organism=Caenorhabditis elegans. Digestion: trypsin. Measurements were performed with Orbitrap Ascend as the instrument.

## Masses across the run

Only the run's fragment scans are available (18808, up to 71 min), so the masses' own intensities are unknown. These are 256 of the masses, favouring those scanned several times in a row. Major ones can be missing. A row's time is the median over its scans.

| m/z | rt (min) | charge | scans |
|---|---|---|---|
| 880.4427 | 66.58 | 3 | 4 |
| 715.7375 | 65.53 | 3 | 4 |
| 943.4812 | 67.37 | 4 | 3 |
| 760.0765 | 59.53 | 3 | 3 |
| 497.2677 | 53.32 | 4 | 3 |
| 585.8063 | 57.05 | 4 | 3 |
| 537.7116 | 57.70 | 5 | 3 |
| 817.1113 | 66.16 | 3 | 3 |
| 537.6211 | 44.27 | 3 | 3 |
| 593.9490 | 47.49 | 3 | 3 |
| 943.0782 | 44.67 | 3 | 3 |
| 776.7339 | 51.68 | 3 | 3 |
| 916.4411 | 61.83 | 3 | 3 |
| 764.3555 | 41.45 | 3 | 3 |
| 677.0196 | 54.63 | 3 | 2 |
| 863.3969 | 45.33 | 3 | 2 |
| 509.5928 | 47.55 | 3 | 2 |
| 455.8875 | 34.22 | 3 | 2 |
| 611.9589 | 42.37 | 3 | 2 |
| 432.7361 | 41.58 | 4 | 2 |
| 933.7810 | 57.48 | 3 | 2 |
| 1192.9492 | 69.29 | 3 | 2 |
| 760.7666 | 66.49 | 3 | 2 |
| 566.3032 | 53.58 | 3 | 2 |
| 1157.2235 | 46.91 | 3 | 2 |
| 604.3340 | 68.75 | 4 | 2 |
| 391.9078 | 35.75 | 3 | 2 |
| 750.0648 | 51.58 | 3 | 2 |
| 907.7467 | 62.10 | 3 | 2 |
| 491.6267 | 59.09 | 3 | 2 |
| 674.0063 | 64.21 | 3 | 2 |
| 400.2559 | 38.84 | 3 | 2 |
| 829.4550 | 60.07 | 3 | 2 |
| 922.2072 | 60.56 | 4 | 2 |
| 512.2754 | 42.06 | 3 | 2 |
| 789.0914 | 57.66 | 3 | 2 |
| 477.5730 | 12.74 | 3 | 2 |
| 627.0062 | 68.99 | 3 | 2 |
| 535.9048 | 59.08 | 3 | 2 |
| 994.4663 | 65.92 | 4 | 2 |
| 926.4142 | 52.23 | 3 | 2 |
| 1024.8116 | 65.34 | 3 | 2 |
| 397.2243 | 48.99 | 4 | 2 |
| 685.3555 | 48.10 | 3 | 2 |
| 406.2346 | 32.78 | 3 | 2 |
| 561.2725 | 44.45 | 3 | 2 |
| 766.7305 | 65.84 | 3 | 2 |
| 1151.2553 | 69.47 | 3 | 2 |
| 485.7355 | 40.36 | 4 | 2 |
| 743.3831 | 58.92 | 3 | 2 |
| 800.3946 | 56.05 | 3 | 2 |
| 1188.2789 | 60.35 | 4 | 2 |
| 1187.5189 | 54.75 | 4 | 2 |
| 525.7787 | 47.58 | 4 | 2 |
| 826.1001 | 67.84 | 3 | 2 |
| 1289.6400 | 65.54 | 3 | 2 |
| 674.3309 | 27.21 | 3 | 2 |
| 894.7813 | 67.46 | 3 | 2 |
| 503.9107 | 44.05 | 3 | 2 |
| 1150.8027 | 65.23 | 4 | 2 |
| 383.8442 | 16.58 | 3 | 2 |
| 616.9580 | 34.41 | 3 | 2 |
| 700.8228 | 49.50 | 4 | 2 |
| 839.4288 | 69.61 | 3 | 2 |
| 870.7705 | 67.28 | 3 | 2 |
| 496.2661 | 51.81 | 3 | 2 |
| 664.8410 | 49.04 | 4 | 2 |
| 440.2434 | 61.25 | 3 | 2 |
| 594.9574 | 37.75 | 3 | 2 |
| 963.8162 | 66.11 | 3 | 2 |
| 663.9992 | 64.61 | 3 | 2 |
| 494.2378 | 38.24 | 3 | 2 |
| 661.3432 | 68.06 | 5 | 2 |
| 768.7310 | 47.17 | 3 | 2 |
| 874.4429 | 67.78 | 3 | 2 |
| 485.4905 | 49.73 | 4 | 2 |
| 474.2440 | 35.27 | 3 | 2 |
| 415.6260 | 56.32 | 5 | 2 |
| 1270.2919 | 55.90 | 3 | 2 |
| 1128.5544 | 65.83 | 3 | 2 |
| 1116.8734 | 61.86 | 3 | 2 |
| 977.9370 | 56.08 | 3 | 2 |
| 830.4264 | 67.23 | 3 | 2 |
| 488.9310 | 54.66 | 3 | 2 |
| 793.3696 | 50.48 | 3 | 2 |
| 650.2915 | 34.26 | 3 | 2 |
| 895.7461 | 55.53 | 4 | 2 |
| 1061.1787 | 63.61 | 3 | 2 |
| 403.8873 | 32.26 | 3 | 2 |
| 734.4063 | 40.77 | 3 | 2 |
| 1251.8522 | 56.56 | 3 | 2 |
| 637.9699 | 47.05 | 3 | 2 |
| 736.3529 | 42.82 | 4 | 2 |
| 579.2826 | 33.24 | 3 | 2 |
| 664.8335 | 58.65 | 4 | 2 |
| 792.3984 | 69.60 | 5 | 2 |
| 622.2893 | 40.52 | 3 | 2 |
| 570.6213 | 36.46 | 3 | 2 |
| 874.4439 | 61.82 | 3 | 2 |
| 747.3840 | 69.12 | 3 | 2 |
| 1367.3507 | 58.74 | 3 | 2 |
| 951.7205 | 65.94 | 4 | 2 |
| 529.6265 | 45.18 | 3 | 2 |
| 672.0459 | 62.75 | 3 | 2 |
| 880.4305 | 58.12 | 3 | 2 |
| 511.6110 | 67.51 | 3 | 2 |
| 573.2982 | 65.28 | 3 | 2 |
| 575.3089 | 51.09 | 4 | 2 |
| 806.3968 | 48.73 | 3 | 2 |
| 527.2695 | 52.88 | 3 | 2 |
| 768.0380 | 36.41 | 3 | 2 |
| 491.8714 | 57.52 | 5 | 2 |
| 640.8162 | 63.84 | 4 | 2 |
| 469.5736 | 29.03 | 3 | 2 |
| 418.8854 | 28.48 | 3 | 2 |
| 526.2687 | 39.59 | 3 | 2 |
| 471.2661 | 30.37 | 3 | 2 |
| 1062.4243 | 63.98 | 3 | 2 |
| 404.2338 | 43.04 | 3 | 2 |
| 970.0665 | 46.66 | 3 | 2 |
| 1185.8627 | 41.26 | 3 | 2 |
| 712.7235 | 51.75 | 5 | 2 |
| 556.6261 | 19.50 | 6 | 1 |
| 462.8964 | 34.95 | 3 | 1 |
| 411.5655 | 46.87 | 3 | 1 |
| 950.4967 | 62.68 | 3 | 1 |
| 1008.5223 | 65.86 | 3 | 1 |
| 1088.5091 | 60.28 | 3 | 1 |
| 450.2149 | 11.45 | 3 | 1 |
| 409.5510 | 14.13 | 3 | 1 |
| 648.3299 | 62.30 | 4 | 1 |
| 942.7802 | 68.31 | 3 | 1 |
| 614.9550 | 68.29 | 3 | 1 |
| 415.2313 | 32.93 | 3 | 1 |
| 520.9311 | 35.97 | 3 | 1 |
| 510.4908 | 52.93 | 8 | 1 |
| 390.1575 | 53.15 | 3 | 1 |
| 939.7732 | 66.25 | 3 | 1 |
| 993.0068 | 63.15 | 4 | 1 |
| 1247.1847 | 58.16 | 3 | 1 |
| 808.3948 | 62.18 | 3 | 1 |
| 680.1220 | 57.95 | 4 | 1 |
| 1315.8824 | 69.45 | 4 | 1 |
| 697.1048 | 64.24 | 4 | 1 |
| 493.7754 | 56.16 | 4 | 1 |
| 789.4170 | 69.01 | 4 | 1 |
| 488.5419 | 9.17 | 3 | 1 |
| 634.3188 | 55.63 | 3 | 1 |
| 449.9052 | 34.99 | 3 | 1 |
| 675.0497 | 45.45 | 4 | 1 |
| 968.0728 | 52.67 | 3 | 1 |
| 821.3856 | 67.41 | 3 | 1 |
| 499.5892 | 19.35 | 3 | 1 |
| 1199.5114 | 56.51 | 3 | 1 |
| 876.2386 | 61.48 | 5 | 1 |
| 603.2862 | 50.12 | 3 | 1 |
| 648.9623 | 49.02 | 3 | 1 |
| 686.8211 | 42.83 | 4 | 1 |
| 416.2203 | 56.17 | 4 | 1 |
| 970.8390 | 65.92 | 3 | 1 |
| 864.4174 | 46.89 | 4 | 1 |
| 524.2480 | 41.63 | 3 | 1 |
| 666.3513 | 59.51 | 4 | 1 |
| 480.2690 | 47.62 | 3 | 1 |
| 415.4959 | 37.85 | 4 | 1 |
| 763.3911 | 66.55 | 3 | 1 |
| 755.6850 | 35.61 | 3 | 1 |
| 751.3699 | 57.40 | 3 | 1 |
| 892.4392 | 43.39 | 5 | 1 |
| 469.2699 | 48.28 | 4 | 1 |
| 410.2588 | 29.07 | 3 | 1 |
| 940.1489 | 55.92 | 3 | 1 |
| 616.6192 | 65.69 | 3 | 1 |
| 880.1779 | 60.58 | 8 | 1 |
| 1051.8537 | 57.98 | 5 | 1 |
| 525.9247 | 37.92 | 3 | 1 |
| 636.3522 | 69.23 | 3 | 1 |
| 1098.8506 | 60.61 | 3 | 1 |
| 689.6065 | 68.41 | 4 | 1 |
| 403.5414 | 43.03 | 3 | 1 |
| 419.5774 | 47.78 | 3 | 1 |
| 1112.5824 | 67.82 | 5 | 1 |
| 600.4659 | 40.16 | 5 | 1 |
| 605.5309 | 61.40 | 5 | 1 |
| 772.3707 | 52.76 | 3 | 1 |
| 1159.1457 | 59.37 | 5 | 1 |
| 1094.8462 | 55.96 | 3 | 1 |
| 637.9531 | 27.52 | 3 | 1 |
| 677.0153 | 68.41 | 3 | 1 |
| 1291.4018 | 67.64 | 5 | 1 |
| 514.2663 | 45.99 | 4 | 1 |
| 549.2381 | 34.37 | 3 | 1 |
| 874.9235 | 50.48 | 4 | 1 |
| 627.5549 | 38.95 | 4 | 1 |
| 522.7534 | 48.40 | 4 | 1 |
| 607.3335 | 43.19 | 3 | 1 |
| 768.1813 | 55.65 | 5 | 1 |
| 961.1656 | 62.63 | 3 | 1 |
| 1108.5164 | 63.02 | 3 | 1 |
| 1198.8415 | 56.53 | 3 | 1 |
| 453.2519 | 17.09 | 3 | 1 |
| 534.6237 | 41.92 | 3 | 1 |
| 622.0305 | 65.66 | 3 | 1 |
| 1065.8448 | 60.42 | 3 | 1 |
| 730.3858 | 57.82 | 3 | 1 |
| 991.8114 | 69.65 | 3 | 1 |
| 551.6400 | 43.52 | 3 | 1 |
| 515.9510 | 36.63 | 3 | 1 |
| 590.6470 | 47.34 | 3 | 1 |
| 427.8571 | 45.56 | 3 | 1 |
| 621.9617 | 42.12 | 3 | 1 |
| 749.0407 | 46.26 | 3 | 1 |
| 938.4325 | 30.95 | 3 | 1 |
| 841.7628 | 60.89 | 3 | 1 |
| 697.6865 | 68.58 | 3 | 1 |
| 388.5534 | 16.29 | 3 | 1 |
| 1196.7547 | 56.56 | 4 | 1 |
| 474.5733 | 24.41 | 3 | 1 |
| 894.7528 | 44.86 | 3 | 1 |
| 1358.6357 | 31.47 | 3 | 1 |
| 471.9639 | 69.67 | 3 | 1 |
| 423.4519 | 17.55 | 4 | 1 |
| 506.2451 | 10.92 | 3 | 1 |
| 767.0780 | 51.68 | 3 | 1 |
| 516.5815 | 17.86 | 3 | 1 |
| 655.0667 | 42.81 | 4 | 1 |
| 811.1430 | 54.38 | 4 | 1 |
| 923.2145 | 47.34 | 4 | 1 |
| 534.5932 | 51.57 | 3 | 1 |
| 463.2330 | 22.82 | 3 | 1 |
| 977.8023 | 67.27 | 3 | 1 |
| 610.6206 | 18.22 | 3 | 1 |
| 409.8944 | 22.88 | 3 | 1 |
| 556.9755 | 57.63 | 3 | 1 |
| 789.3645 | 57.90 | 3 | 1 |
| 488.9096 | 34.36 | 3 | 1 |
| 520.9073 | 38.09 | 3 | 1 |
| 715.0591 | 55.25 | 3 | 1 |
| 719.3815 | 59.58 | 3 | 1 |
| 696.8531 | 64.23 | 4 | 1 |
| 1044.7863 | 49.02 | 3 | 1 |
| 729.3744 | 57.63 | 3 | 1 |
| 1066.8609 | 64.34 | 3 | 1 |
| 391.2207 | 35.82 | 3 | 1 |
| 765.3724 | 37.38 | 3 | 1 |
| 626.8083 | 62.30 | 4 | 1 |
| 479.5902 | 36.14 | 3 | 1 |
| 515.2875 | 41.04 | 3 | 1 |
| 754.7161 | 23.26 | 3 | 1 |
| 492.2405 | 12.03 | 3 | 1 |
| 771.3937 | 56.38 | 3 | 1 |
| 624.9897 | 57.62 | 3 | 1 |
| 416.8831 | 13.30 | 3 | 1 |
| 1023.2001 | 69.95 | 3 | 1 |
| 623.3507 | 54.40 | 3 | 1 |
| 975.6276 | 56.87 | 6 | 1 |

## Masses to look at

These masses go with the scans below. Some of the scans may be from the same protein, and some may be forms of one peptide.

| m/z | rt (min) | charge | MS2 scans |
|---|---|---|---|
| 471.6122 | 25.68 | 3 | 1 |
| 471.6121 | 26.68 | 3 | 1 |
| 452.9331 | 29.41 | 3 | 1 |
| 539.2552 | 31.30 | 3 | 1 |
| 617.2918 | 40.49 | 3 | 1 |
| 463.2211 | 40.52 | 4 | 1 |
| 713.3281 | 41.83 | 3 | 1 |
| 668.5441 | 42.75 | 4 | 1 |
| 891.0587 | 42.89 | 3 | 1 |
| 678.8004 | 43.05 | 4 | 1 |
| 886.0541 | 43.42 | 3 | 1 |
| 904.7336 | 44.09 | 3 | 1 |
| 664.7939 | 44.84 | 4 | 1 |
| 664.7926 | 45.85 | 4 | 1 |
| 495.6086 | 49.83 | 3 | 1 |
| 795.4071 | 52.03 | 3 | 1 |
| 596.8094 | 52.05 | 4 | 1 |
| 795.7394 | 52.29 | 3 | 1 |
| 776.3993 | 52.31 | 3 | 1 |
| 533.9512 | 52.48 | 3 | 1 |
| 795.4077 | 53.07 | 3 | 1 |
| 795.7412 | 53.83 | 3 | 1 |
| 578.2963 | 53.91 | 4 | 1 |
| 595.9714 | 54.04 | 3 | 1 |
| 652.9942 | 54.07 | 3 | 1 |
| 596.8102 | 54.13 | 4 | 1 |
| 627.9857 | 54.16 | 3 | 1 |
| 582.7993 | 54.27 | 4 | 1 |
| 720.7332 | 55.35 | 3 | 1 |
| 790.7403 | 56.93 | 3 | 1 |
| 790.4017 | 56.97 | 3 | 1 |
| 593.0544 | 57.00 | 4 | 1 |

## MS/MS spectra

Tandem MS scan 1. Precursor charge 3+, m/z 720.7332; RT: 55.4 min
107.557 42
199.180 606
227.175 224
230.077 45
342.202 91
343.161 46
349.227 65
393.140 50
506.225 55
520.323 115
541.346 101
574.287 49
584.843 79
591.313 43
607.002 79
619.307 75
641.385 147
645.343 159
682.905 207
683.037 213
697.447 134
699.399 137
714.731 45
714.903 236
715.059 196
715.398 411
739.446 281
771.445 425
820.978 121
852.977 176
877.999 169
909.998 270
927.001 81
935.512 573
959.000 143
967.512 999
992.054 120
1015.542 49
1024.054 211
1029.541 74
ID: ILDNYLM[+15.9949]LEVKDRPVIGR
Probability correct: 99%
Protein: Condensin complex subunit dpy-26 (dpy-26, G5EGE9)
Fragment matches:
* 199.180 = a2
* 227.175 = b2
* 230.077 = DN internal
* 342.202 = b3
* 343.161 = LDN internal
* 349.227 = y6(2+)
* 393.140 = DNY internal
* 506.225 = LDNY internal
* 520.323 = y9(2+)
* 541.346 = y5
* 584.843 = y10(2+)
* 591.313 = a5
* 607.002 = y15(3+)
* 619.307 = b5
* 641.385 = y11(2+)
* 645.343 = y16(3+)
* 682.905 = y12-64(2+)
* 683.037 = y17(3+)
* 697.447 = y6
* 699.399 = precursor-64(3+)
* 714.731 = precursor-18(3+)
* 714.903 = y12(2+)
* 715.059 = precursor-17(3+)
* 715.398 = precursor-17(3+) isotope
* 739.446 = y13-64(2+)
* 771.445 = y13(2+)
* 820.978 = y14-64(2+)
* 852.977 = y14(2+)
* 877.999 = y15-64(2+)
* 909.998 = y15(2+)
* 935.512 = y16-64(2+)
* 959.000 = y16-17(2+)
* 967.512 = y16(2+)
* 992.054 = y17-64(2+)
* 1015.542 = y17-17(2+)
* 1024.054 = y17(2+)

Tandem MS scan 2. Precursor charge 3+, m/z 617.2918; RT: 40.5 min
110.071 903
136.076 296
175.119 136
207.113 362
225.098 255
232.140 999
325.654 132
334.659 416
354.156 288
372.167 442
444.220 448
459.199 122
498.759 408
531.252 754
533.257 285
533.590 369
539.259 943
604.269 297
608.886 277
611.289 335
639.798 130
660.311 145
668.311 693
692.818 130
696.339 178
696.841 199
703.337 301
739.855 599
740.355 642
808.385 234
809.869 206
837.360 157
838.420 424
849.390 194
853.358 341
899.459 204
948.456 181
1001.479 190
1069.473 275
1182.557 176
ID: SFHSLNYYGIHSPDGR
Probability correct: 99%
Protein: Condensin complex subunit dpy-26 (dpy-26, G5EGE9)
Fragment matches:
* 110.071 = imm(H)
* 136.076 = imm(Y)
* 175.119 = y1
* 207.113 = a2
* 225.098 = HS internal
* 232.140 = y2
* 325.654 = y6-18(2+)
* 334.659 = y6(2+)
* 354.156 = b3-18
* 372.167 = b3
* 444.220 = y4
* 459.199 = b4
* 531.252 = y5
* 539.259 = y14(3+)
* 611.289 = precursor-18(3+)
* 639.798 = y11(2+)
* 660.311 = b11(2+)
* 668.311 = y6
* 696.339 = y12(2+)
* 696.841 = y12(2+) isotope
* 739.855 = y13(2+)
* 740.355 = y13(2+) isotope
* 808.385 = y14(2+)
* 809.869 = b14(2+)
* 838.420 = y8
* 849.390 = b7
* 1001.479 = y9
* 1069.473 = b9
* 1182.557 = b10

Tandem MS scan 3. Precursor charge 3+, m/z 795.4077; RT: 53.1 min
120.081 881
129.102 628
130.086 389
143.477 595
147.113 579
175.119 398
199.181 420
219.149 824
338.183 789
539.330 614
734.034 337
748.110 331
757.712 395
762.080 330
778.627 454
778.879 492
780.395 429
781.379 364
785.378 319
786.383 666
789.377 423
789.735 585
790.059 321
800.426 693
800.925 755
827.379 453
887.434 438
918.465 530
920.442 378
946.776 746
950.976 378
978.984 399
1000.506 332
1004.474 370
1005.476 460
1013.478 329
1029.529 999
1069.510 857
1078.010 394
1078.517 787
ID: IADKNAD[+57.0215]DRFFTSDVSVSLVK
Probability correct: 20%
Lower-ranked matches: [+57.0215]-IADKNADDRFFTSDVSVSLVK, 10%; IADK[+57.0215]NADDRFFTSDVSVSLVK, 5%
The peaks do not settle the modification site.
Protein: Condensin complex subunit dpy-26 (dpy-26, G5EGE9), if the peptide is right
Fragment matches (first sequence):
* 120.081 = imm(F)
* 129.102 = y1-18
* 130.086 = y1-17
* 147.113 = y1
* 734.034 = y19(3+)
* 757.712 = y20(3+)
* 785.378 = b7
* 789.735 = precursor-17(3+)
* 800.426 = y14(2+)
* 800.925 = y14(2+) isotope
* 827.379 = b14(2+)
* 920.442 = b16(2+)
* 978.984 = y17(2+)
* 1004.474 = b18-18(2+)
* 1013.478 = b18(2+)

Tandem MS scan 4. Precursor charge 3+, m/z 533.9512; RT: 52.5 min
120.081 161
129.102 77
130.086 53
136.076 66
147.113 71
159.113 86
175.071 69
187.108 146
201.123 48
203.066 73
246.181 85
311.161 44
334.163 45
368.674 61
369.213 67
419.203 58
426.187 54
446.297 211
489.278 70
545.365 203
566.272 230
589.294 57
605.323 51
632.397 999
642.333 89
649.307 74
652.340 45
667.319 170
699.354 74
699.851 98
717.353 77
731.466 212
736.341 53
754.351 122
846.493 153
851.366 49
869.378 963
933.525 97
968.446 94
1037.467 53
ID: DRFFTSDVSVSLVK
Probability correct: 99%
Protein: Condensin complex subunit dpy-26 (dpy-26, G5EGE9)
Fragment matches:
* 120.081 = imm(F)
* 129.102 = y1-18
* 130.086 = y1-17
* 147.113 = y1
* 159.113 = VS-28 internal
* 175.071 = SD-28 internal
* 187.108 = VS internal
* 201.123 = SL internal
* 203.066 = SD internal
* 246.181 = y2
* 334.163 = b5(2+)
* 368.674 = b6-18(2+)
* 419.203 = b3
* 426.187 = b7-18(2+)
* 446.297 = y4
* 545.365 = y5
* 566.272 = b4
* 632.397 = y6
* 649.307 = b5-18
* 667.319 = b5
* 731.466 = y7
* 736.341 = b6-18
* 754.351 = b6
* 846.493 = y8
* 851.366 = b7-18
* 869.378 = b7
* 933.525 = y9
* 968.446 = b8
* 1037.467 = b9-18

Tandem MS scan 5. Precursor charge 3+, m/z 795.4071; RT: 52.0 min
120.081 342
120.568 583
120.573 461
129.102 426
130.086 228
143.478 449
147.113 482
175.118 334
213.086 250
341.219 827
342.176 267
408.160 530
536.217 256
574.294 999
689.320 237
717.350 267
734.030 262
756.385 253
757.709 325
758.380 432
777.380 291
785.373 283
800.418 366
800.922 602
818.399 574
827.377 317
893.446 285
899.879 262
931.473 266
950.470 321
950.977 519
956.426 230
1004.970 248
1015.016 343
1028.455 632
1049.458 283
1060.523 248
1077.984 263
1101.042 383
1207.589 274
ID: [+57.0215]-IADKNADDRFFTSDVSVSLVK
Probability correct: 25%
Lower-ranked matches: IADK[+57.0215]NADDRFFTSDVSVSLVK, 10%
The peaks do not settle the modification site.
Protein: Condensin complex subunit dpy-26 (dpy-26, G5EGE9), if the peptide is right
Fragment matches (first sequence):
* 120.081 = imm(F)
* 129.102 = y1-18
* 130.086 = y1-17
* 147.113 = y1
* 785.373 = b7
* 800.418 = y14(2+)
* 800.922 = y14(2+) isotope
* 827.377 = b14(2+)
* 893.446 = y16(2+)
* 950.470 = y17(2+)
* 950.977 = y17(2+) isotope
* 1004.970 = b18-17(2+)

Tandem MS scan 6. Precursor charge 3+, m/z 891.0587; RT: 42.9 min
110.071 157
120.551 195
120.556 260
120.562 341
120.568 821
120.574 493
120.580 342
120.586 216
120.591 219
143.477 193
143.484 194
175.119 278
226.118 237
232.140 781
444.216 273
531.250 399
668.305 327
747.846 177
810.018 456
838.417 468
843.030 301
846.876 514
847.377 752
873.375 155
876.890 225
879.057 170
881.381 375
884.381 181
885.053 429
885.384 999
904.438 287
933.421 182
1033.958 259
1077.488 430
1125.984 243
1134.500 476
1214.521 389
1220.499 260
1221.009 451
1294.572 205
ID: no confident match

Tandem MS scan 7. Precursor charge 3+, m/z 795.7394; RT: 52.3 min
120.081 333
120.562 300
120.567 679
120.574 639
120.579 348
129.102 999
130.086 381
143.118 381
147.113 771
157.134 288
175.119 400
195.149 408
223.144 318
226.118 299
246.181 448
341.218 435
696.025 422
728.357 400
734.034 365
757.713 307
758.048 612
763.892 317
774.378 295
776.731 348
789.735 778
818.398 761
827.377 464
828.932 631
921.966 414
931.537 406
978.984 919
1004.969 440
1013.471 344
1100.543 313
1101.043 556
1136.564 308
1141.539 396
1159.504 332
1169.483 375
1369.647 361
ID: no reliable match

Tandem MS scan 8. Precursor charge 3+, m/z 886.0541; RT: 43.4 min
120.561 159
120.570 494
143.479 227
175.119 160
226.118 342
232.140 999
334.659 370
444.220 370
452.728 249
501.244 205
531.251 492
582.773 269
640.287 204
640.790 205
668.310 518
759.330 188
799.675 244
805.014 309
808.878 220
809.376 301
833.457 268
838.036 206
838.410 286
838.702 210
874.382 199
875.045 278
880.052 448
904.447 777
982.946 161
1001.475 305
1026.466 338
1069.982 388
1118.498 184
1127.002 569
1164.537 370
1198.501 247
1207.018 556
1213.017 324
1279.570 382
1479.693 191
Compared with scan 2, this peptide measures about 806.29 Da heavier. Shared peaks include scan 2's y1, y2, y4, y5, y6, y6(2+), y8 and y9. Moved by the same mass, divided by the ion's charge: scan 2's b14(2+) to 1213.017 (b22(2+) here).
ID: GSVC[+57.0215]NSSNSFHSLN[+0.9840]YYGIHSPDGR
Probability correct: 99%
Protein: Condensin complex subunit dpy-26 (dpy-26, G5EGE9)
Fragment matches:
* 175.119 = y1
* 226.118 = b3-18
* 232.140 = y2
* 334.659 = y6(2+)
* 444.220 = y4
* 501.244 = y9(2+)
* 531.251 = y5
* 582.773 = y10(2+)
* 640.287 = y11(2+)
* 640.790 = y11(2+) isotope
* 668.310 = y6
* 805.014 = y21(3+)
* 808.878 = y14(2+)
* 809.376 = y14(2+) isotope
* 838.036 = y22(3+)
* 838.410 = y8
* 880.052 = precursor-18(3+)
* 982.946 = y17(2+)
* 1001.475 = y9
* 1026.466 = y18(2+)
* 1069.982 = y19(2+)
* 1118.498 = y20-17(2+)
* 1127.002 = y20(2+)
* 1164.537 = y10
* 1198.501 = y21-17(2+)
* 1207.018 = y21(2+)
* 1213.017 = b22(2+)
* 1279.570 = y11
* 1479.693 = y13

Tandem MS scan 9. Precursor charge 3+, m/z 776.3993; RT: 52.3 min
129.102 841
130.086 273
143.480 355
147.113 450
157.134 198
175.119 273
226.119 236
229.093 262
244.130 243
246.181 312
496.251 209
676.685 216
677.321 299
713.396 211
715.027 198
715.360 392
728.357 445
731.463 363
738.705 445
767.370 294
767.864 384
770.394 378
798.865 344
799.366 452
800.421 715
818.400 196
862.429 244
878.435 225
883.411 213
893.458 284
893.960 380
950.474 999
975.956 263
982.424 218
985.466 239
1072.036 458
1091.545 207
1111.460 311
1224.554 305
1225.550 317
Relative to scan 4, the neutral mass is about 727.34 Da heavier. Recurring here: scan 4's y1, y2 and y7.
ID: IADKNADDRFFTSDVSVSLVK
Probability correct: 90%
Protein: Condensin complex subunit dpy-26 (dpy-26, G5EGE9)
Fragment matches:
* 129.102 = y1-18
* 130.086 = y1-17
* 147.113 = y1
* 157.134 = a2
* 244.130 = DK internal
* 246.181 = y2
* 676.685 = y18(3+)
* 715.027 = y19(3+)
* 715.360 = y19(3+) isotope
* 728.357 = b7
* 731.463 = y7
* 738.705 = y20(3+)
* 770.394 = precursor-18(3+)
* 798.865 = b14(2+)
* 799.366 = b14(2+) isotope
* 800.421 = y14(2+)
* 883.411 = b16-17(2+)
* 893.458 = y16(2+)
* 893.960 = y16(2+) isotope
* 950.474 = y17(2+)
* 975.956 = b18-18(2+)
* 1072.036 = y19(2+)

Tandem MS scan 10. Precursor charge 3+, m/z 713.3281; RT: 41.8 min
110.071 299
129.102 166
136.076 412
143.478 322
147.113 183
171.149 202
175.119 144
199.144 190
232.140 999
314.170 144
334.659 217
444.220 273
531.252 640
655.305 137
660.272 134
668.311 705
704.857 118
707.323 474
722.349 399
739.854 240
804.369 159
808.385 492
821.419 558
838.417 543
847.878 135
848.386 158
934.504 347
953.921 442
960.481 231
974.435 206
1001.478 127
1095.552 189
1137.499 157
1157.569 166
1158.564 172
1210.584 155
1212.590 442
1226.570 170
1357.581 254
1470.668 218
Against scan 2, the neutral mass is about 288.11 Da heavier. Shared peaks include that scan's y4, y5, y6, y6(2+), y8, y9, y13(2+) and y14(2+). Moved by the same mass, divided by the ion's charge: that scan's b3 to 660.272 (b6 here), b7 to 1137.499 (b10 here), b9 to 1357.581 (b12 here), b10 to 1470.668 (b13 here), b11(2+) to 804.369 (b14(2+) here).
ID: SSNSFHSLNYYGIHSPDGR
Probability correct: 99%
Protein: Condensin complex subunit dpy-26 (dpy-26, G5EGE9)
Fragment matches:
* 110.071 = imm(H)
* 136.076 = imm(Y)
* 175.119 = y1
* 232.140 = y2
* 334.659 = y6(2+)
* 444.220 = y4
* 531.252 = y5
* 655.305 = y17(3+)
* 660.272 = b6
* 668.311 = y6
* 707.323 = precursor-18(3+)
* 739.854 = y13(2+)
* 804.369 = b14(2+)
* 808.385 = y14(2+)
* 838.417 = y8
* 847.878 = b15(2+)
* 848.386 = b15(2+) isotope
* 953.921 = b17(2+)
* 974.435 = b9
* 1001.478 = y9
* 1137.499 = b10
* 1357.581 = b12
* 1470.668 = b13

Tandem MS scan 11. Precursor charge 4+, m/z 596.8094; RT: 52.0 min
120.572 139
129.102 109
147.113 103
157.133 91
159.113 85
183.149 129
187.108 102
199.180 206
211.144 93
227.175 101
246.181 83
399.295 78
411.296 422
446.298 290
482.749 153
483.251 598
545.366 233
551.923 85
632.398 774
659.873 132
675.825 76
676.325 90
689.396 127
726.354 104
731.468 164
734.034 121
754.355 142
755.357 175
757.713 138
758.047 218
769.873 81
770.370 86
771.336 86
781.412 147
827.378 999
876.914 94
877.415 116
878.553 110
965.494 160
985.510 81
ID: [+57.0215]-IADKNADDRFFTSDVSVSLVK
Probability correct: 35%
Lower-ranked matches: IADK[+57.0215]NADDRFFTSDVSVSLVK, 15%; IADKNADD[+57.0215]RFFTSDVSVSLVK, 5%; IADKNAD[+57.0215]DRFFTSDVSVSLVK, 5%
The peaks do not settle the modification site.
Protein: Condensin complex subunit dpy-26 (dpy-26, G5EGE9), if the peptide is right
Fragment matches (first sequence):
* 129.102 = y1-18
* 147.113 = y1
* 159.113 = VS-28 internal
* 187.108 = VS internal
* 246.181 = y2
* 446.298 = y4
* 545.366 = y5
* 551.923 = b14(3+)
* 632.398 = y6
* 675.825 = b11(2+)
* 676.325 = b11(2+) isotope
* 726.354 = b12(2+)
* 731.468 = y7
* 769.873 = b13(2+)
* 770.370 = b13(2+) isotope
* 827.378 = b14(2+)
* 876.914 = b15(2+)
* 877.415 = b15(2+) isotope

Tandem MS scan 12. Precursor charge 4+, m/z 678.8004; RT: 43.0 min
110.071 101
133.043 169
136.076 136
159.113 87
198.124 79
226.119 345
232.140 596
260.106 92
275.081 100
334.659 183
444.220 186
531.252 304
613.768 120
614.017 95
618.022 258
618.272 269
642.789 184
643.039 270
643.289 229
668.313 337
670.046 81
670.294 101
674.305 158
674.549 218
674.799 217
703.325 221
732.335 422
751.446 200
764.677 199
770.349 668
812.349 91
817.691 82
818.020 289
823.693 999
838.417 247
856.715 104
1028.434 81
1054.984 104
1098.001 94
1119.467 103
ID: GSVC[+57.0215]NSSNSFH[+57.0215]SLNYYGIHSPDGR
Probability correct: 30%
Protein: Condensin complex subunit dpy-26 (dpy-26, G5EGE9), if the peptide is right
Fragment matches:
* 110.071 = imm(H)
* 133.043 = imm(C(cam))
* 136.076 = imm(Y)
* 226.119 = b3-18
* 232.140 = y2
* 260.106 = VC[+57.0215] internal
* 275.081 = C[+57.0215]N internal
* 334.659 = y6(2+)
* 444.220 = y4
* 531.252 = y5
* 618.022 = y21(4+)
* 618.272 = y21(4+) isotope
* 642.789 = y22(4+)
* 643.039 = y22(4+) isotope
* 643.289 = y22(4+) 2nd isotope
* 668.313 = y6
* 674.549 = precursor-17(4+)
* 674.799 = precursor-17(4+) isotope
* 703.325 = y18(3+)
* 732.335 = y19(3+)
* 770.349 = y20(3+)
* 823.693 = y21(3+)
* 838.417 = y8
* 856.715 = y22(3+)
* 1098.001 = y19(2+)

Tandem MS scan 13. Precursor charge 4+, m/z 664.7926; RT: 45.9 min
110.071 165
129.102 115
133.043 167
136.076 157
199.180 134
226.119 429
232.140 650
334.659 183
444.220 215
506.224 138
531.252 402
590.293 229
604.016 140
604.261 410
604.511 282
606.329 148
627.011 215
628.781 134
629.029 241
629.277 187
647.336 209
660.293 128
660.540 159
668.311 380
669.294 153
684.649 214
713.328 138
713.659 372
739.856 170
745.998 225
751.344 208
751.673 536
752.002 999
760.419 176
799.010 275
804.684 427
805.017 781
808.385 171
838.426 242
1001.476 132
ID: GSVC[+57.0215]N[+0.9840]SSNSFHSLNYYGIHSPDGR
Probability correct: 40%
Lower-ranked matches: GSVC[+57.0215]NSSN[+0.9840]SFHSLNYYGIHSPDGR, 40%
The peaks do not settle the modification site.
Protein: Condensin complex subunit dpy-26 (dpy-26, G5EGE9)
Fragment matches (first sequence):
* 110.071 = imm(H)
* 133.043 = imm(C(cam))
* 136.076 = imm(Y)
* 226.119 = b3-18
* 232.140 = y2
* 334.659 = y6(2+)
* 444.220 = y4
* 531.252 = y5
* 604.016 = y21(4+)
* 628.781 = y22(4+)
* 629.029 = y22(4+) isotope
* 629.277 = y22(4+) 2nd isotope
* 660.293 = precursor-18(4+)
* 660.540 = precursor-17(4+)
* 668.311 = y6
* 713.328 = y19(3+)
* 739.856 = y13(2+)
* 751.673 = y20(3+)
* 752.002 = y20(3+) isotope
* 805.017 = y21(3+)
* 808.385 = y14(2+)
* 1001.476 = y9

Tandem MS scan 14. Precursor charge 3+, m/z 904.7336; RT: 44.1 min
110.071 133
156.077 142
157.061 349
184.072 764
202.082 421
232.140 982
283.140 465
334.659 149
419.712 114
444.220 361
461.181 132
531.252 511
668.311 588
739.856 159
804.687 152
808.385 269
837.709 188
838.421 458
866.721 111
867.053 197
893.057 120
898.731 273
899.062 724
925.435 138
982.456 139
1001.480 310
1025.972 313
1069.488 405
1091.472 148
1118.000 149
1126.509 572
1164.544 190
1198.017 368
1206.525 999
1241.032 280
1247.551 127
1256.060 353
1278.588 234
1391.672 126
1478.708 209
Compared with scan 8, this peptide measures about 56.04 Da heavier. Recurring here: that scan's y2, y4, y5, y6, y6(2+), y8, y9 and y10. Shifted by that mass, divided by the ion's charge: scan 8's b22(2+) to 1241.032.
ID: [+57.0215]-GSVC[+57.0215]NSSNSFHSLNYYGIHSPDGR
Probability correct: 75%
Protein: Condensin complex subunit dpy-26 (dpy-26, G5EGE9), if the peptide is right
Fragment matches:
* 110.071 = imm(H)
* 184.072 = b2-18
* 202.082 = b2
* 232.140 = y2
* 283.140 = b3-18
* 334.659 = y6(2+)
* 419.712 = y8(2+)
* 444.220 = y4
* 461.181 = b4
* 531.252 = y5
* 668.311 = y6
* 739.856 = y13(2+)
* 804.687 = y21(3+)
* 808.385 = y14(2+)
* 837.709 = y22(3+)
* 838.421 = y8
* 866.721 = y23(3+)
* 867.053 = y23(3+) isotope
* 898.731 = precursor-18(3+)
* 899.062 = precursor-17(3+)
* 925.435 = y16(2+)
* 982.456 = y17(2+)
* 1001.480 = y9
* 1025.972 = y18(2+)
* 1069.488 = y19(2+)
* 1091.472 = b19(2+)
* 1118.000 = y20-17(2+)
* 1126.509 = y20(2+)
* 1164.544 = y10
* 1198.017 = y21-17(2+)
* 1206.525 = y21(2+)
* 1241.032 = b22(2+)
* 1247.551 = y22-17(2+)
* 1256.060 = y22(2+)
* 1278.588 = y11
* 1391.672 = y12
* 1478.708 = y13

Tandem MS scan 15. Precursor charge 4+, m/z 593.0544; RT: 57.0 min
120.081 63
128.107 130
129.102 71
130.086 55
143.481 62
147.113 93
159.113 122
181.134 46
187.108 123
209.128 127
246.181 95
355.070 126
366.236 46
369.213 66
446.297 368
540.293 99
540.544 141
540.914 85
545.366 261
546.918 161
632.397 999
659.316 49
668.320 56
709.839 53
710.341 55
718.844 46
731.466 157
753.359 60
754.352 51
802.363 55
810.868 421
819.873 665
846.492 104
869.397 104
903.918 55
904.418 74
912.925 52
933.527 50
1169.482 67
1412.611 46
ID: [+42.0106]-IADKNADDRFFTSDVSVSLVK
Probability correct: 35%
Protein: Condensin complex subunit dpy-26 (dpy-26, G5EGE9), if the peptide is right
Fragment matches:
* 120.081 = imm(F)
* 128.107 = a1
* 129.102 = y1-18
* 130.086 = y1-17
* 147.113 = y1
* 159.113 = VS-28 internal
* 187.108 = VS internal
* 209.128 = b2-18
* 246.181 = y2
* 366.236 = y7(2+)
* 446.297 = y4
* 545.366 = y5
* 546.918 = b14(3+)
* 632.397 = y6
* 659.316 = b11-18(2+)
* 668.320 = b11(2+)
* 709.839 = b12-18(2+)
* 710.341 = b12-18(2+) isotope
* 718.844 = b12(2+)
* 731.466 = y7
* 753.359 = b13-18(2+)
* 810.868 = b14-18(2+)
* 819.873 = b14(2+)
* 846.492 = y8
* 903.918 = b16-18(2+)
* 904.418 = b16-17(2+)
* 912.925 = b16(2+)
* 933.527 = y9

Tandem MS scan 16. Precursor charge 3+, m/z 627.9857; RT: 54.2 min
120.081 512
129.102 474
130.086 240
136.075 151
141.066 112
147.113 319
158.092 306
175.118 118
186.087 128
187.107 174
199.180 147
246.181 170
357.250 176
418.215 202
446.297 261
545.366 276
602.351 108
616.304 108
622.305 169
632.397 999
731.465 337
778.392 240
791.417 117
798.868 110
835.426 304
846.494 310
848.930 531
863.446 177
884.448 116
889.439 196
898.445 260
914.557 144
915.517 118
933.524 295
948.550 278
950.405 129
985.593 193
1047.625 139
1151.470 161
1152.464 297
ID: NADDRFFT[-18.0106]SDVSVSLVK
Probability correct: 45%
Lower-ranked matches: NADD[-18.0106]RFFTSDVSVSLVK, 30%; NADDRFFTS[-18.0106]DVSVSLVK, 5%
The peaks do not settle the modification site.
Protein: Condensin complex subunit dpy-26 (dpy-26, G5EGE9)
Fragment matches (first sequence):
* 120.081 = imm(F)
* 129.102 = y1-18
* 130.086 = y1-17
* 147.113 = y1
* 158.092 = a2
* 186.087 = b2
* 187.107 = VS internal
* 246.181 = y2
* 446.297 = y4
* 545.366 = y5
* 622.305 = precursor-17(3+)
* 632.397 = y6
* 731.465 = y7
* 791.417 = y14(2+)
* 846.494 = y8
* 848.930 = y15(2+)
* 884.448 = y16(2+)
* 915.517 = y9-18
* 933.524 = y9
* 1151.470 = b10

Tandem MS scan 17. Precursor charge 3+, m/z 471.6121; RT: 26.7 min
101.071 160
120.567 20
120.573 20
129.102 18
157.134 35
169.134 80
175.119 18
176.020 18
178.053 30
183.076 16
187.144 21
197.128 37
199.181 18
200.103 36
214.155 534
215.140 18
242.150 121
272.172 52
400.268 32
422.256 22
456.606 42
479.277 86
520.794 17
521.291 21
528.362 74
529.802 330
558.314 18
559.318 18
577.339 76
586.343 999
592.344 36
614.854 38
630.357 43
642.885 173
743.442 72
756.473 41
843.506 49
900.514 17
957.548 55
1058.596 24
ID: [+57.0215]-ALLTNSLDKKPR
Probability correct: 80%
Protein: Condensin complex subunit dpy-26 (dpy-26, G5EGE9), if the peptide is right
Fragment matches:
* 101.071 = a1
* 175.119 = y1
* 187.144 = LT-28 internal
* 197.128 = LT-18 internal
* 214.155 = a2
* 215.140 = LT internal
* 242.150 = b2
* 272.172 = y2
* 400.268 = y3
* 422.256 = y7(2+)
* 479.277 = y8(2+)
* 520.794 = y9-18(2+)
* 521.291 = y9-17(2+)
* 528.362 = y4
* 529.802 = y9(2+)
* 577.339 = y10-18(2+)
* 586.343 = y10(2+)
* 642.885 = y11(2+)
* 756.473 = y6
* 843.506 = y7
* 957.548 = y8
* 1058.596 = y9

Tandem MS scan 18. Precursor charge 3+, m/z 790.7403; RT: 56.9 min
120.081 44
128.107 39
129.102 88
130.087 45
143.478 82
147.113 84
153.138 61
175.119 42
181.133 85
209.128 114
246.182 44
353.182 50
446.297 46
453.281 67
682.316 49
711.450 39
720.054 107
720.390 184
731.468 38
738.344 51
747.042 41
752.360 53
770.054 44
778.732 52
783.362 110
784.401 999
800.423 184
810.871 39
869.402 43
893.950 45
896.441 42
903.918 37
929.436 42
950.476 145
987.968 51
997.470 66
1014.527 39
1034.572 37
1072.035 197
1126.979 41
ID: [+43.0058]-IADKNADDRFFTSDVSVSLVK
Probability correct: 35%
Protein: Condensin complex subunit dpy-26 (dpy-26, G5EGE9), if the peptide is right
Fragment matches:
* 120.081 = imm(F)
* 129.102 = a1
* 130.087 = y1-17
* 147.113 = y1
* 246.182 = y2
* 446.297 = y4
* 731.468 = y7
* 800.423 = y14(2+)
* 950.476 = y17(2+)
* 997.470 = b18-18(2+)
* 1014.527 = y18(2+)
* 1034.572 = y10
* 1072.035 = y19(2+)

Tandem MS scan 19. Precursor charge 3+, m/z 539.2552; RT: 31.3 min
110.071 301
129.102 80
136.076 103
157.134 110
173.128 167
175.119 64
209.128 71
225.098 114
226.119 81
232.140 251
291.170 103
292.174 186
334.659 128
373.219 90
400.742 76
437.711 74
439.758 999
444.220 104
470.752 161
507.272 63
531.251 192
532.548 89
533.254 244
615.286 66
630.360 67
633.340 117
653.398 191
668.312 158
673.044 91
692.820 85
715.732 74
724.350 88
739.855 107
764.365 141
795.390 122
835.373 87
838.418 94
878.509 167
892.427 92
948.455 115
Against scan 2, this peptide measures about 234.11 Da lighter. The peaks in common include that scan's y1, y2, y4, y5, y6, y6(2+), y8 and y13(2+). Moved by the same mass, divided by the ion's charge: that scan's b7 to 615.286 (b5 here), b9 to 835.373 (b7 here), b10 to 948.455 (b8 here), b14(2+) to 692.820 (b12(2+) here).
ID: HSLNYYGIHSPDGR
Probability correct: 90%
Protein: Condensin complex subunit dpy-26 (dpy-26, G5EGE9)
Fragment matches:
* 110.071 = imm(H)
* 136.076 = imm(Y)
* 175.119 = y1
* 225.098 = b2
* 232.140 = y2
* 334.659 = y6(2+)
* 444.220 = y4
* 531.251 = y5
* 533.254 = precursor-18(3+)
* 615.286 = b5
* 668.312 = y6
* 692.820 = b12(2+)
* 739.855 = y13(2+)
* 764.365 = y7-17
* 835.373 = b7
* 838.418 = y8
* 948.455 = b8

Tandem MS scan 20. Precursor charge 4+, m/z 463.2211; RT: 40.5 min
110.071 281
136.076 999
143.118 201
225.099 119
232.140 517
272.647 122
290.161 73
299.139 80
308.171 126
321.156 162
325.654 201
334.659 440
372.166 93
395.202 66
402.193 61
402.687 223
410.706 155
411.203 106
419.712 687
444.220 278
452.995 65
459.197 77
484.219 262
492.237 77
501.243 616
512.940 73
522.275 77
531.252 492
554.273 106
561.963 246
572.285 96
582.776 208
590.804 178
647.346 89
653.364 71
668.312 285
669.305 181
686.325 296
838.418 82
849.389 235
The same neutral mass as scan 2, at another charge and at about the same time. The peaks in common include that scan's b4, b7, y2, y4, y5, y6, y6(2+) and y8.
ID: SFHSLNYYGIHSPDGR
Probability correct: 99%
Protein: Condensin complex subunit dpy-26 (dpy-26, G5EGE9)
Fragment matches:
* 110.071 = imm(H)
* 136.076 = imm(Y)
* 225.099 = HS internal
* 232.140 = y2
* 308.171 = GIH internal
* 325.654 = y6-18(2+)
* 334.659 = y6(2+)
* 372.166 = b3
* 395.202 = GIHS internal
* 410.706 = y8-18(2+)
* 411.203 = y8-17(2+)
* 419.712 = y8(2+)
* 444.220 = y4
* 459.197 = b4
* 492.237 = y9-18(2+)
* 501.243 = y9(2+)
* 531.252 = y5
* 554.273 = b5-18
* 572.285 = b5
* 582.776 = y10(2+)
* 668.312 = y6
* 669.305 = b6-17
* 686.325 = b6
* 838.418 = y8
* 849.389 = b7

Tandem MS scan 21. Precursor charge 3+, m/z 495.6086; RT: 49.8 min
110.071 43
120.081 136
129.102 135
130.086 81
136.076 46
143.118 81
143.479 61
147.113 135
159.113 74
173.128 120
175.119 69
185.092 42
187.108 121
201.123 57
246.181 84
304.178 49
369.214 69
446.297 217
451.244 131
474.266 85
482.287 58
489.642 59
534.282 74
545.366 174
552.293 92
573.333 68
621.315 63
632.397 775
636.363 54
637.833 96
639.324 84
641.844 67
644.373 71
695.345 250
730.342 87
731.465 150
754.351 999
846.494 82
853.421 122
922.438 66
Relative to scan 4, the neutral mass is about 115.03 Da lighter. Shared peaks include that scan's y1, y2, y4, y5, y6, y7 and y8. Moved by the same mass: that scan's b3 to 304.178 (b2 here), b4 to 451.244 (b3 here), b5 to 552.293 (b4 here), b6 to 639.324 (b5 here), b7 to 754.351 (b6 here).
ID: RFFTSDVSVSLVK
Probability correct: 99%
Protein: Condensin complex subunit dpy-26 (dpy-26, G5EGE9)
Fragment matches:
* 120.081 = imm(F)
* 129.102 = y1-18
* 130.086 = y1-17
* 147.113 = y1
* 159.113 = VS-28 internal
* 173.128 = SL-28 internal
* 187.108 = VS internal
* 201.123 = SL internal
* 246.181 = y2
* 304.178 = b2
* 446.297 = y4
* 451.244 = b3
* 534.282 = b4-18
* 545.366 = y5
* 552.293 = b4
* 621.315 = b5-18
* 632.397 = y6
* 639.324 = b5
* 731.465 = y7
* 754.351 = b6
* 846.494 = y8
* 853.421 = b7
* 922.438 = b8-18

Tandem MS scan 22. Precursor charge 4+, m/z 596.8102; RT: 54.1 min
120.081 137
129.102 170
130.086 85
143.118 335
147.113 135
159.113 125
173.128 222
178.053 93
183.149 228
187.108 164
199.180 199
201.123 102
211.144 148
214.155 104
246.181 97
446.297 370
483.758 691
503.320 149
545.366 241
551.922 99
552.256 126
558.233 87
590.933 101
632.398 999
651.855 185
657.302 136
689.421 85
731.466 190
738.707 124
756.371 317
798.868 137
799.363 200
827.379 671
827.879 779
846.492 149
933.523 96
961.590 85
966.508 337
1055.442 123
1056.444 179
ID: [+57.0215]-IADKNADDRFFTSDVSVSLVK
Probability correct: 30%
Protein: Condensin complex subunit dpy-26 (dpy-26, G5EGE9), if the peptide is right
Fragment matches:
* 120.081 = imm(F)
* 129.102 = y1-18
* 130.086 = y1-17
* 143.118 = a1
* 147.113 = y1
* 159.113 = VS-28 internal
* 173.128 = SL-28 internal
* 187.108 = VS internal
* 201.123 = SL internal
* 214.155 = a2
* 246.181 = y2
* 446.297 = y4
* 545.366 = y5
* 551.922 = b14(3+)
* 552.256 = b14(3+) isotope
* 632.398 = y6
* 731.466 = y7
* 738.707 = y20(3+)
* 827.379 = b14(2+)
* 827.879 = b14(2+) isotope
* 846.492 = y8
* 933.523 = y9

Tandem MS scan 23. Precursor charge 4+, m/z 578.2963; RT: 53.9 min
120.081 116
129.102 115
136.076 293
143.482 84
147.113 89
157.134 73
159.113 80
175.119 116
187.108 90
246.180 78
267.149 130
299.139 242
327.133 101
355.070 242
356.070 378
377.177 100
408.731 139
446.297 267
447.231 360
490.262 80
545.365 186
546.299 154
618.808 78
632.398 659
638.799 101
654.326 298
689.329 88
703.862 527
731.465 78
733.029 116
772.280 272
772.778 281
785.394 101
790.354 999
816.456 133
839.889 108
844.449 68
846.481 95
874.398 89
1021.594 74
Compared with scan 9, this peptide measures about 17.02 Da lighter. Recurring here: that scan's y1, y2 and y7. Moved by the same mass, divided by the ion's charge: scan 9's b14(2+) to 790.354, y20(3+) to 733.029.
ID: IADKN[-17.0265]ADDRFFTSDVSVSLVK
Probability correct: 65%
Protein: Condensin complex subunit dpy-26 (dpy-26, G5EGE9), if the peptide is right
Fragment matches:
* 120.081 = imm(F)
* 129.102 = y1-18
* 147.113 = y1
* 157.134 = a2
* 159.113 = VS-28 internal
* 187.108 = VS internal
* 246.180 = y2
* 377.177 = b10(3+)
* 446.297 = y4
* 545.365 = y5
* 632.398 = y6
* 638.799 = b11(2+)
* 689.329 = b12(2+)
* 731.465 = y7
* 733.029 = y20(3+)
* 790.354 = b14(2+)
* 839.889 = b15(2+)
* 874.398 = b16-18(2+)

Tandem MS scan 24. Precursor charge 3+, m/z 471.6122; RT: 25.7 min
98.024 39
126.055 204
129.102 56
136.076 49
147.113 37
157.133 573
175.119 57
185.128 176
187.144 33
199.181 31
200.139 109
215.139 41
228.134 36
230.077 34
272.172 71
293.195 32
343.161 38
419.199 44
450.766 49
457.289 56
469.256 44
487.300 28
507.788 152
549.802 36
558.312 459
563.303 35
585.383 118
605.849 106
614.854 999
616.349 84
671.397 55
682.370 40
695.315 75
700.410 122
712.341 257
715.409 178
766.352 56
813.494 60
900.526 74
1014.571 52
ID: ALLTNSLDKK[+57.0215]PR
Probability correct: 85%
Protein: Condensin complex subunit dpy-26 (dpy-26, G5EGE9)
Fragment matches:
* 157.133 = a2
* 175.119 = y1
* 185.128 = b2
* 187.144 = LT-28 internal
* 215.139 = LT internal
* 272.172 = y2
* 293.195 = y4(2+)
* 450.766 = y7(2+)
* 457.289 = y3
* 507.788 = y8(2+)
* 549.802 = y9-17(2+)
* 558.312 = y9(2+)
* 585.383 = y4
* 605.849 = y10-18(2+)
* 614.854 = y10(2+)
* 671.397 = y11(2+)
* 700.410 = y5
* 813.494 = y6
* 900.526 = y7
* 1014.571 = y8

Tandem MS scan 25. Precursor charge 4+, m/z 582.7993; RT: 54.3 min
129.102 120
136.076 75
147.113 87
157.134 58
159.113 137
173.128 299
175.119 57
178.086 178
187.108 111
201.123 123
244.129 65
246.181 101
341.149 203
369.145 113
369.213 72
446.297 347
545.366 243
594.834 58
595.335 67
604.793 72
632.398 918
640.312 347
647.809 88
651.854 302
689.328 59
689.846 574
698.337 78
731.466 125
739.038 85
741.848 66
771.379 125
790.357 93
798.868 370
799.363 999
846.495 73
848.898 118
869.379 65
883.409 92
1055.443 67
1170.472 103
Relative to scan 9, the neutral mass is about 0.99 Da heavier. Recurring here: that scan's y1, y2 and y7. Shifted by that mass, divided by the ion's charge: scan 9's b14(2+) to 799.363, y20(3+) to 739.038.
ID: IADKN[+0.9840]ADDRFFTSDVSVSLVK
Probability correct: 85%
Protein: Condensin complex subunit dpy-26 (dpy-26, G5EGE9)
Fragment matches:
* 129.102 = y1-18
* 147.113 = y1
* 157.134 = a2
* 159.113 = VS-28 internal
* 173.128 = SL-28 internal
* 187.108 = VS internal
* 201.123 = SL internal
* 244.129 = DK internal
* 246.181 = y2
* 446.297 = y4
* 545.366 = y5
* 632.398 = y6
* 647.809 = b11(2+)
* 689.328 = b12-18(2+)
* 698.337 = b12(2+)
* 731.466 = y7
* 739.038 = y20(3+)
* 741.848 = b13(2+)
* 790.357 = b14-18(2+)
* 799.363 = b14(2+)
* 846.495 = y8
* 848.898 = b15(2+)
* 883.409 = b16-18(2+)

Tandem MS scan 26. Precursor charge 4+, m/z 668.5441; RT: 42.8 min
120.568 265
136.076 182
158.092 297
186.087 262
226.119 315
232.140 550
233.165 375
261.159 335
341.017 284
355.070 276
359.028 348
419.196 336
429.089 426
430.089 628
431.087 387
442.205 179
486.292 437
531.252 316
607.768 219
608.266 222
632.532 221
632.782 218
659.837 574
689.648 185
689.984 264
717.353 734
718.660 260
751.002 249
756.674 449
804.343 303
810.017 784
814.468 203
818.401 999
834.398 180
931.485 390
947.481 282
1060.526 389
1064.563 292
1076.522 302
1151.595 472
ID: GSVC[+57.0215]NSSNSFHSLNYYGIH[+15.9949]SPDGR
Probability correct: 15%
Lower-ranked matches: GSVC[+57.0215]NSSNSFH[+15.9949]SLNYYGIHSPDGR, 15%
The peaks do not settle the modification site.
Protein: Condensin complex subunit dpy-26 (dpy-26, G5EGE9), if the peptide is right
Fragment matches (first sequence):
* 136.076 = imm(Y)
* 158.092 = y1-17
* 226.119 = b3-18
* 232.140 = y2
* 419.196 = y8-17(2+)
* 531.252 = y5
* 607.768 = y21(4+)
* 632.532 = y22(4+)
* 632.782 = y22(4+) isotope
* 689.648 = y18(3+)
* 689.984 = y18(3+) isotope
* 718.660 = y19(3+)
* 756.674 = y20(3+)
* 810.017 = y21(3+)

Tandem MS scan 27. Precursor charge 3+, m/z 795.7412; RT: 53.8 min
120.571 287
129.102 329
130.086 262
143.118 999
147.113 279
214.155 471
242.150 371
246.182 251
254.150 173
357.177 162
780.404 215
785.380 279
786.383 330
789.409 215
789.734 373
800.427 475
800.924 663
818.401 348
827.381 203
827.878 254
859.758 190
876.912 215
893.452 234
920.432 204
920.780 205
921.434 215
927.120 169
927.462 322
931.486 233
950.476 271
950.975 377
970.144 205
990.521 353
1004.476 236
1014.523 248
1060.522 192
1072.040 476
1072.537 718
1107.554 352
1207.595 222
ID: none found

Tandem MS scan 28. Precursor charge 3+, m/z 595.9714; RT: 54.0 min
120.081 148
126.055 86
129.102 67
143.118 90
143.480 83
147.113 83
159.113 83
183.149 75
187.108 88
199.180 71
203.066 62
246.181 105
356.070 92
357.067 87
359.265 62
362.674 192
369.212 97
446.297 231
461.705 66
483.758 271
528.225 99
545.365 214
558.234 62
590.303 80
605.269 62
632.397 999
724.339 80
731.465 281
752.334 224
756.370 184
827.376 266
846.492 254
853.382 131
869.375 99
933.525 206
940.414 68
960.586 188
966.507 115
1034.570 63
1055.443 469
Compared with scan 4, this peptide measures about 186.06 Da heavier. Shared peaks include that scan's y1, y2, y4, y5, y6, y7, y8 and y9. Shifted by that mass: that scan's b3 to 605.269 (b5 here), b4 to 752.334 (b6 here), b5 to 853.382 (b7 here), b6 to 940.414 (b8 here), b7 to 1055.443 (b9 here).
ID: ADDRFFTSDVSVSLVK
Probability correct: 99%
Protein: Condensin complex subunit dpy-26 (dpy-26, G5EGE9)
Fragment matches:
* 120.081 = imm(F)
* 129.102 = y1-18
* 147.113 = y1
* 159.113 = VS-28 internal
* 187.108 = VS internal
* 203.066 = SD internal
* 246.181 = y2
* 359.265 = y3
* 446.297 = y4
* 461.705 = b8-18(2+)
* 528.225 = b9(2+)
* 545.365 = y5
* 605.269 = b5
* 632.397 = y6
* 724.339 = a6
* 731.465 = y7
* 752.334 = b6
* 846.492 = y8
* 853.382 = b7
* 933.525 = y9
* 940.414 = b8
* 1034.570 = y10
* 1055.443 = b9

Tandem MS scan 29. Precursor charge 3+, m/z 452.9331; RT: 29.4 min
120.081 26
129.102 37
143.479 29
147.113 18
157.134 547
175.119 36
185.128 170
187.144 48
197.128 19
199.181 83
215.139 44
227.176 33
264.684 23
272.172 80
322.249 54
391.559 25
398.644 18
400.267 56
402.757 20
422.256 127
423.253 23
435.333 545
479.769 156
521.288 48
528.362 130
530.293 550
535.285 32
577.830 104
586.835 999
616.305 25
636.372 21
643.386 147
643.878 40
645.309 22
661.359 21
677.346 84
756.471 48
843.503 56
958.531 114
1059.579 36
Relative to scan 24, this peptide measures about 56.04 Da lighter. Recurring here: scan 24's b2, y1 and y2. Moved by the same mass, divided by the ion's charge: scan 24's y8 to 958.531, y8(2+) to 479.769, y9(2+) to 530.293, y10(2+) to 586.835.
ID: ALLTN[+0.9840]SLDKKPR
Probability correct: 99%
Protein: Condensin complex subunit dpy-26 (dpy-26, G5EGE9)
Fragment matches:
* 157.134 = a2
* 175.119 = y1
* 185.128 = b2
* 187.144 = LT-28 internal
* 197.128 = LT-18 internal
* 199.181 = LL-28 internal
* 215.139 = LT internal
* 227.176 = LL internal
* 264.684 = y4(2+)
* 272.172 = y2
* 391.559 = y10(3+)
* 400.267 = y3
* 422.256 = y7(2+)
* 479.769 = y8(2+)
* 521.288 = y9-18(2+)
* 528.362 = y4
* 530.293 = y9(2+)
* 577.830 = y10-18(2+)
* 586.835 = y10(2+)
* 643.386 = y5
* 756.471 = y6
* 843.503 = y7
* 958.531 = y8
* 1059.579 = y9

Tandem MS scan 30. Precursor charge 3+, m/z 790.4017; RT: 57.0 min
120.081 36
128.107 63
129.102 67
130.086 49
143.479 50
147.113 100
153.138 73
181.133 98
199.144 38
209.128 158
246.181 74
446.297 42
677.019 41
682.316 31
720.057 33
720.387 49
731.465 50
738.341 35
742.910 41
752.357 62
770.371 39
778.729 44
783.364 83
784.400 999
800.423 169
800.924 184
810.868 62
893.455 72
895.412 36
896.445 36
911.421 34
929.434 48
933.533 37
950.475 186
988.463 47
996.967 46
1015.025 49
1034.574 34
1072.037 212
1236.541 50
Compared with scan 9, the neutral mass is about 42.01 Da heavier. The peaks in common include that scan's y1, y2, y7, y14(2+), y16(2+), y17(2+) and y19(2+). Shifted by that mass: that scan's b7 to 770.371.
ID: [+42.0106]-IADKNADDRFFTSDVSVSLVK
Probability correct: 85%
Protein: Condensin complex subunit dpy-26 (dpy-26, G5EGE9)
Fragment matches:
* 120.081 = imm(F)
* 128.107 = a1
* 129.102 = y1-18
* 130.086 = y1-17
* 147.113 = y1
* 199.144 = a2
* 209.128 = b2-18
* 246.181 = y2
* 446.297 = y4
* 731.465 = y7
* 742.910 = y13(2+)
* 752.357 = b7-18
* 770.371 = b7
* 784.400 = precursor-18(3+)
* 800.423 = y14(2+)
* 800.924 = y14(2+) isotope
* 810.868 = b14-18(2+)
* 893.455 = y16(2+)
* 933.533 = y9
* 950.475 = y17(2+)
* 996.967 = b18-18(2+)
* 1034.574 = y10
* 1072.037 = y19(2+)

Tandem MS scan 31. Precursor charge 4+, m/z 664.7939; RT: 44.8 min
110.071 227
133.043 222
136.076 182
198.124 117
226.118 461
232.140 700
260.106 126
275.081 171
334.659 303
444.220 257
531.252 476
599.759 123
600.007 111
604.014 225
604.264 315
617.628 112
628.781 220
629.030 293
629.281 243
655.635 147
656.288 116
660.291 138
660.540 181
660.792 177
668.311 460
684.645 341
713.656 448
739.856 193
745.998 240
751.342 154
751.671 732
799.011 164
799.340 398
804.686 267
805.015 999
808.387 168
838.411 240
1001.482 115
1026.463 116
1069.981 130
The same neutral mass as scan 8, in a different charge state. A modification may sit on another residue here, which would move the fragments between the two sites. The peaks in common include that scan's y5, y6, y6(2+), y8, y9, y18(2+), y19(2+) and y21(3+).
ID: GSVC[+57.0215]NSSN[+0.9840]SFHSLNYYGIHSPDGR
Probability correct: 90%
Protein: Condensin complex subunit dpy-26 (dpy-26, G5EGE9)
Fragment matches:
* 110.071 = imm(H)
* 133.043 = imm(C(cam))
* 136.076 = imm(Y)
* 226.118 = b3-18
* 232.140 = y2
* 260.106 = VC[+57.0215] internal
* 275.081 = C[+57.0215]N internal
* 334.659 = y6(2+)
* 444.220 = y4
* 531.252 = y5
* 604.014 = y21(4+)
* 604.264 = y21(4+) isotope
* 628.781 = y22(4+)
* 629.030 = y22(4+) isotope
* 629.281 = y22(4+) 2nd isotope
* 655.635 = y17(3+)
* 660.291 = precursor-18(4+)
* 660.540 = precursor-17(4+)
* 660.792 = precursor-17(4+) isotope
* 668.311 = y6
* 684.645 = y18(3+)
* 713.656 = y19(3+)
* 739.856 = y13(2+)
* 751.671 = y20(3+)
* 805.015 = y21(3+)
* 808.387 = y14(2+)
* 838.411 = y8
* 1001.482 = y9
* 1026.463 = y18(2+)
* 1069.981 = y19(2+)

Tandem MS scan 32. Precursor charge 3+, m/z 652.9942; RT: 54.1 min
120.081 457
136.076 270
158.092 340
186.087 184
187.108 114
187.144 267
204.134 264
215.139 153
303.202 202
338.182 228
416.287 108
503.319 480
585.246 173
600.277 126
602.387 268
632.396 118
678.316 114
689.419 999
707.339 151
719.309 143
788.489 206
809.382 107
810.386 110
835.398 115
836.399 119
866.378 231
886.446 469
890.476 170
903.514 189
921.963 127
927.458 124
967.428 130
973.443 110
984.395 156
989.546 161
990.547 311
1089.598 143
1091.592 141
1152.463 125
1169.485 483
ID: none found

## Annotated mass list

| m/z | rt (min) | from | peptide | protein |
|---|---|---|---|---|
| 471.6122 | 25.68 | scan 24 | ALLTNSLDKK[+57.0215]PR | dpy-26 |
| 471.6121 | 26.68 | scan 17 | [+57.0215]-ALLTNSLDKKPR (uncertain) | dpy-26, if the peptide is right |
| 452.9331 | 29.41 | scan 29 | ALLTN[+0.9840]SLDKKPR | dpy-26 |
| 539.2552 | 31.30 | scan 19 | HSLNYYGIHSPDGR | dpy-26 |
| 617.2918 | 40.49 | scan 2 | SFHSLNYYGIHSPDGR | dpy-26 |
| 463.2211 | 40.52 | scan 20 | SFHSLNYYGIHSPDGR | dpy-26 |
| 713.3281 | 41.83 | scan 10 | SSNSFHSLNYYGIHSPDGR | dpy-26 |
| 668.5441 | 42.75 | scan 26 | GSVC[+57.0215]NSSNSFHSLNYYGIH[+15.9949]SPDGR (only a guess) | dpy-26, if the peptide is right |
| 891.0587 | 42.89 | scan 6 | unlabelled | - |
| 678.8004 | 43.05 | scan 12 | GSVC[+57.0215]NSSNSFH[+57.0215]SLNYYGIHSPDGR (only a guess) | dpy-26, if the peptide is right |
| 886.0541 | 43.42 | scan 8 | GSVC[+57.0215]NSSNSFHSLN[+0.9840]YYGIHSPDGR | dpy-26 |
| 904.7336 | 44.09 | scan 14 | [+57.0215]-GSVC[+57.0215]NSSNSFHSLNYYGIHSPDGR (uncertain) | dpy-26, if the peptide is right |
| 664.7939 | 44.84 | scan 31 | GSVC[+57.0215]NSSN[+0.9840]SFHSLNYYGIHSPDGR | dpy-26 |
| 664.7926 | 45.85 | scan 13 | GSVC[+57.0215]N[+0.9840]SSNSFHSLNYYGIHSPDGR (site uncertain) | dpy-26 |
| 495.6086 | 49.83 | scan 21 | RFFTSDVSVSLVK | dpy-26 |
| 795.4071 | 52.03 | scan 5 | [+57.0215]-IADKNADDRFFTSDVSVSLVK (only a guess) | dpy-26, if the peptide is right |
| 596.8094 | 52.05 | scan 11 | [+57.0215]-IADKNADDRFFTSDVSVSLVK (only a guess) | dpy-26, if the peptide is right |
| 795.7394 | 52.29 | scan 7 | unlabelled | - |
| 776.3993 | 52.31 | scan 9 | IADKNADDRFFTSDVSVSLVK | dpy-26 |
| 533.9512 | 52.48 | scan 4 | DRFFTSDVSVSLVK | dpy-26 |
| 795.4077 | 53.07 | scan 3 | IADKNAD[+57.0215]DRFFTSDVSVSLVK (only a guess) | dpy-26, if the peptide is right |
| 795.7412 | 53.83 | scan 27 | unlabelled | - |
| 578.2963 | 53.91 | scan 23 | IADKN[-17.0265]ADDRFFTSDVSVSLVK (uncertain) | dpy-26, if the peptide is right |
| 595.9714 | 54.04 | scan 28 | ADDRFFTSDVSVSLVK | dpy-26 |
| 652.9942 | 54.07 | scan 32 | unlabelled | - |
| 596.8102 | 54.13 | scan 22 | [+57.0215]-IADKNADDRFFTSDVSVSLVK (only a guess) | dpy-26, if the peptide is right |
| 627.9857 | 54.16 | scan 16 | NADDRFFT[-18.0106]SDVSVSLVK (site uncertain) | dpy-26 |
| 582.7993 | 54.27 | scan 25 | IADKN[+0.9840]ADDRFFTSDVSVSLVK | dpy-26 |
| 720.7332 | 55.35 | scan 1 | ILDNYLM[+15.9949]LEVKDRPVIGR | dpy-26 |
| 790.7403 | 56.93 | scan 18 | [+43.0058]-IADKNADDRFFTSDVSVSLVK (only a guess) | dpy-26, if the peptide is right |
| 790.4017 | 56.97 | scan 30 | [+42.0106]-IADKNADDRFFTSDVSVSLVK | dpy-26 |
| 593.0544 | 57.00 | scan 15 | [+42.0106]-IADKNADDRFFTSDVSVSLVK (only a guess) | dpy-26, if the peptide is right |

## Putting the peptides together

- Scans 1, 2, 4, 8, 9, 10, 13, 16, 19, 20, 21, 24, 25, 28, 29, 30 and 31: 11 peptides of Condensin complex subunit dpy-26 (dpy-26, G5EGE9). These scans cover residues 274-297, 305-325 and 329-358 of its 1263 residues. Scans 3, 5, 11, 12, 14, 15, 17, 18, 22, 23 and 26 may belong here too.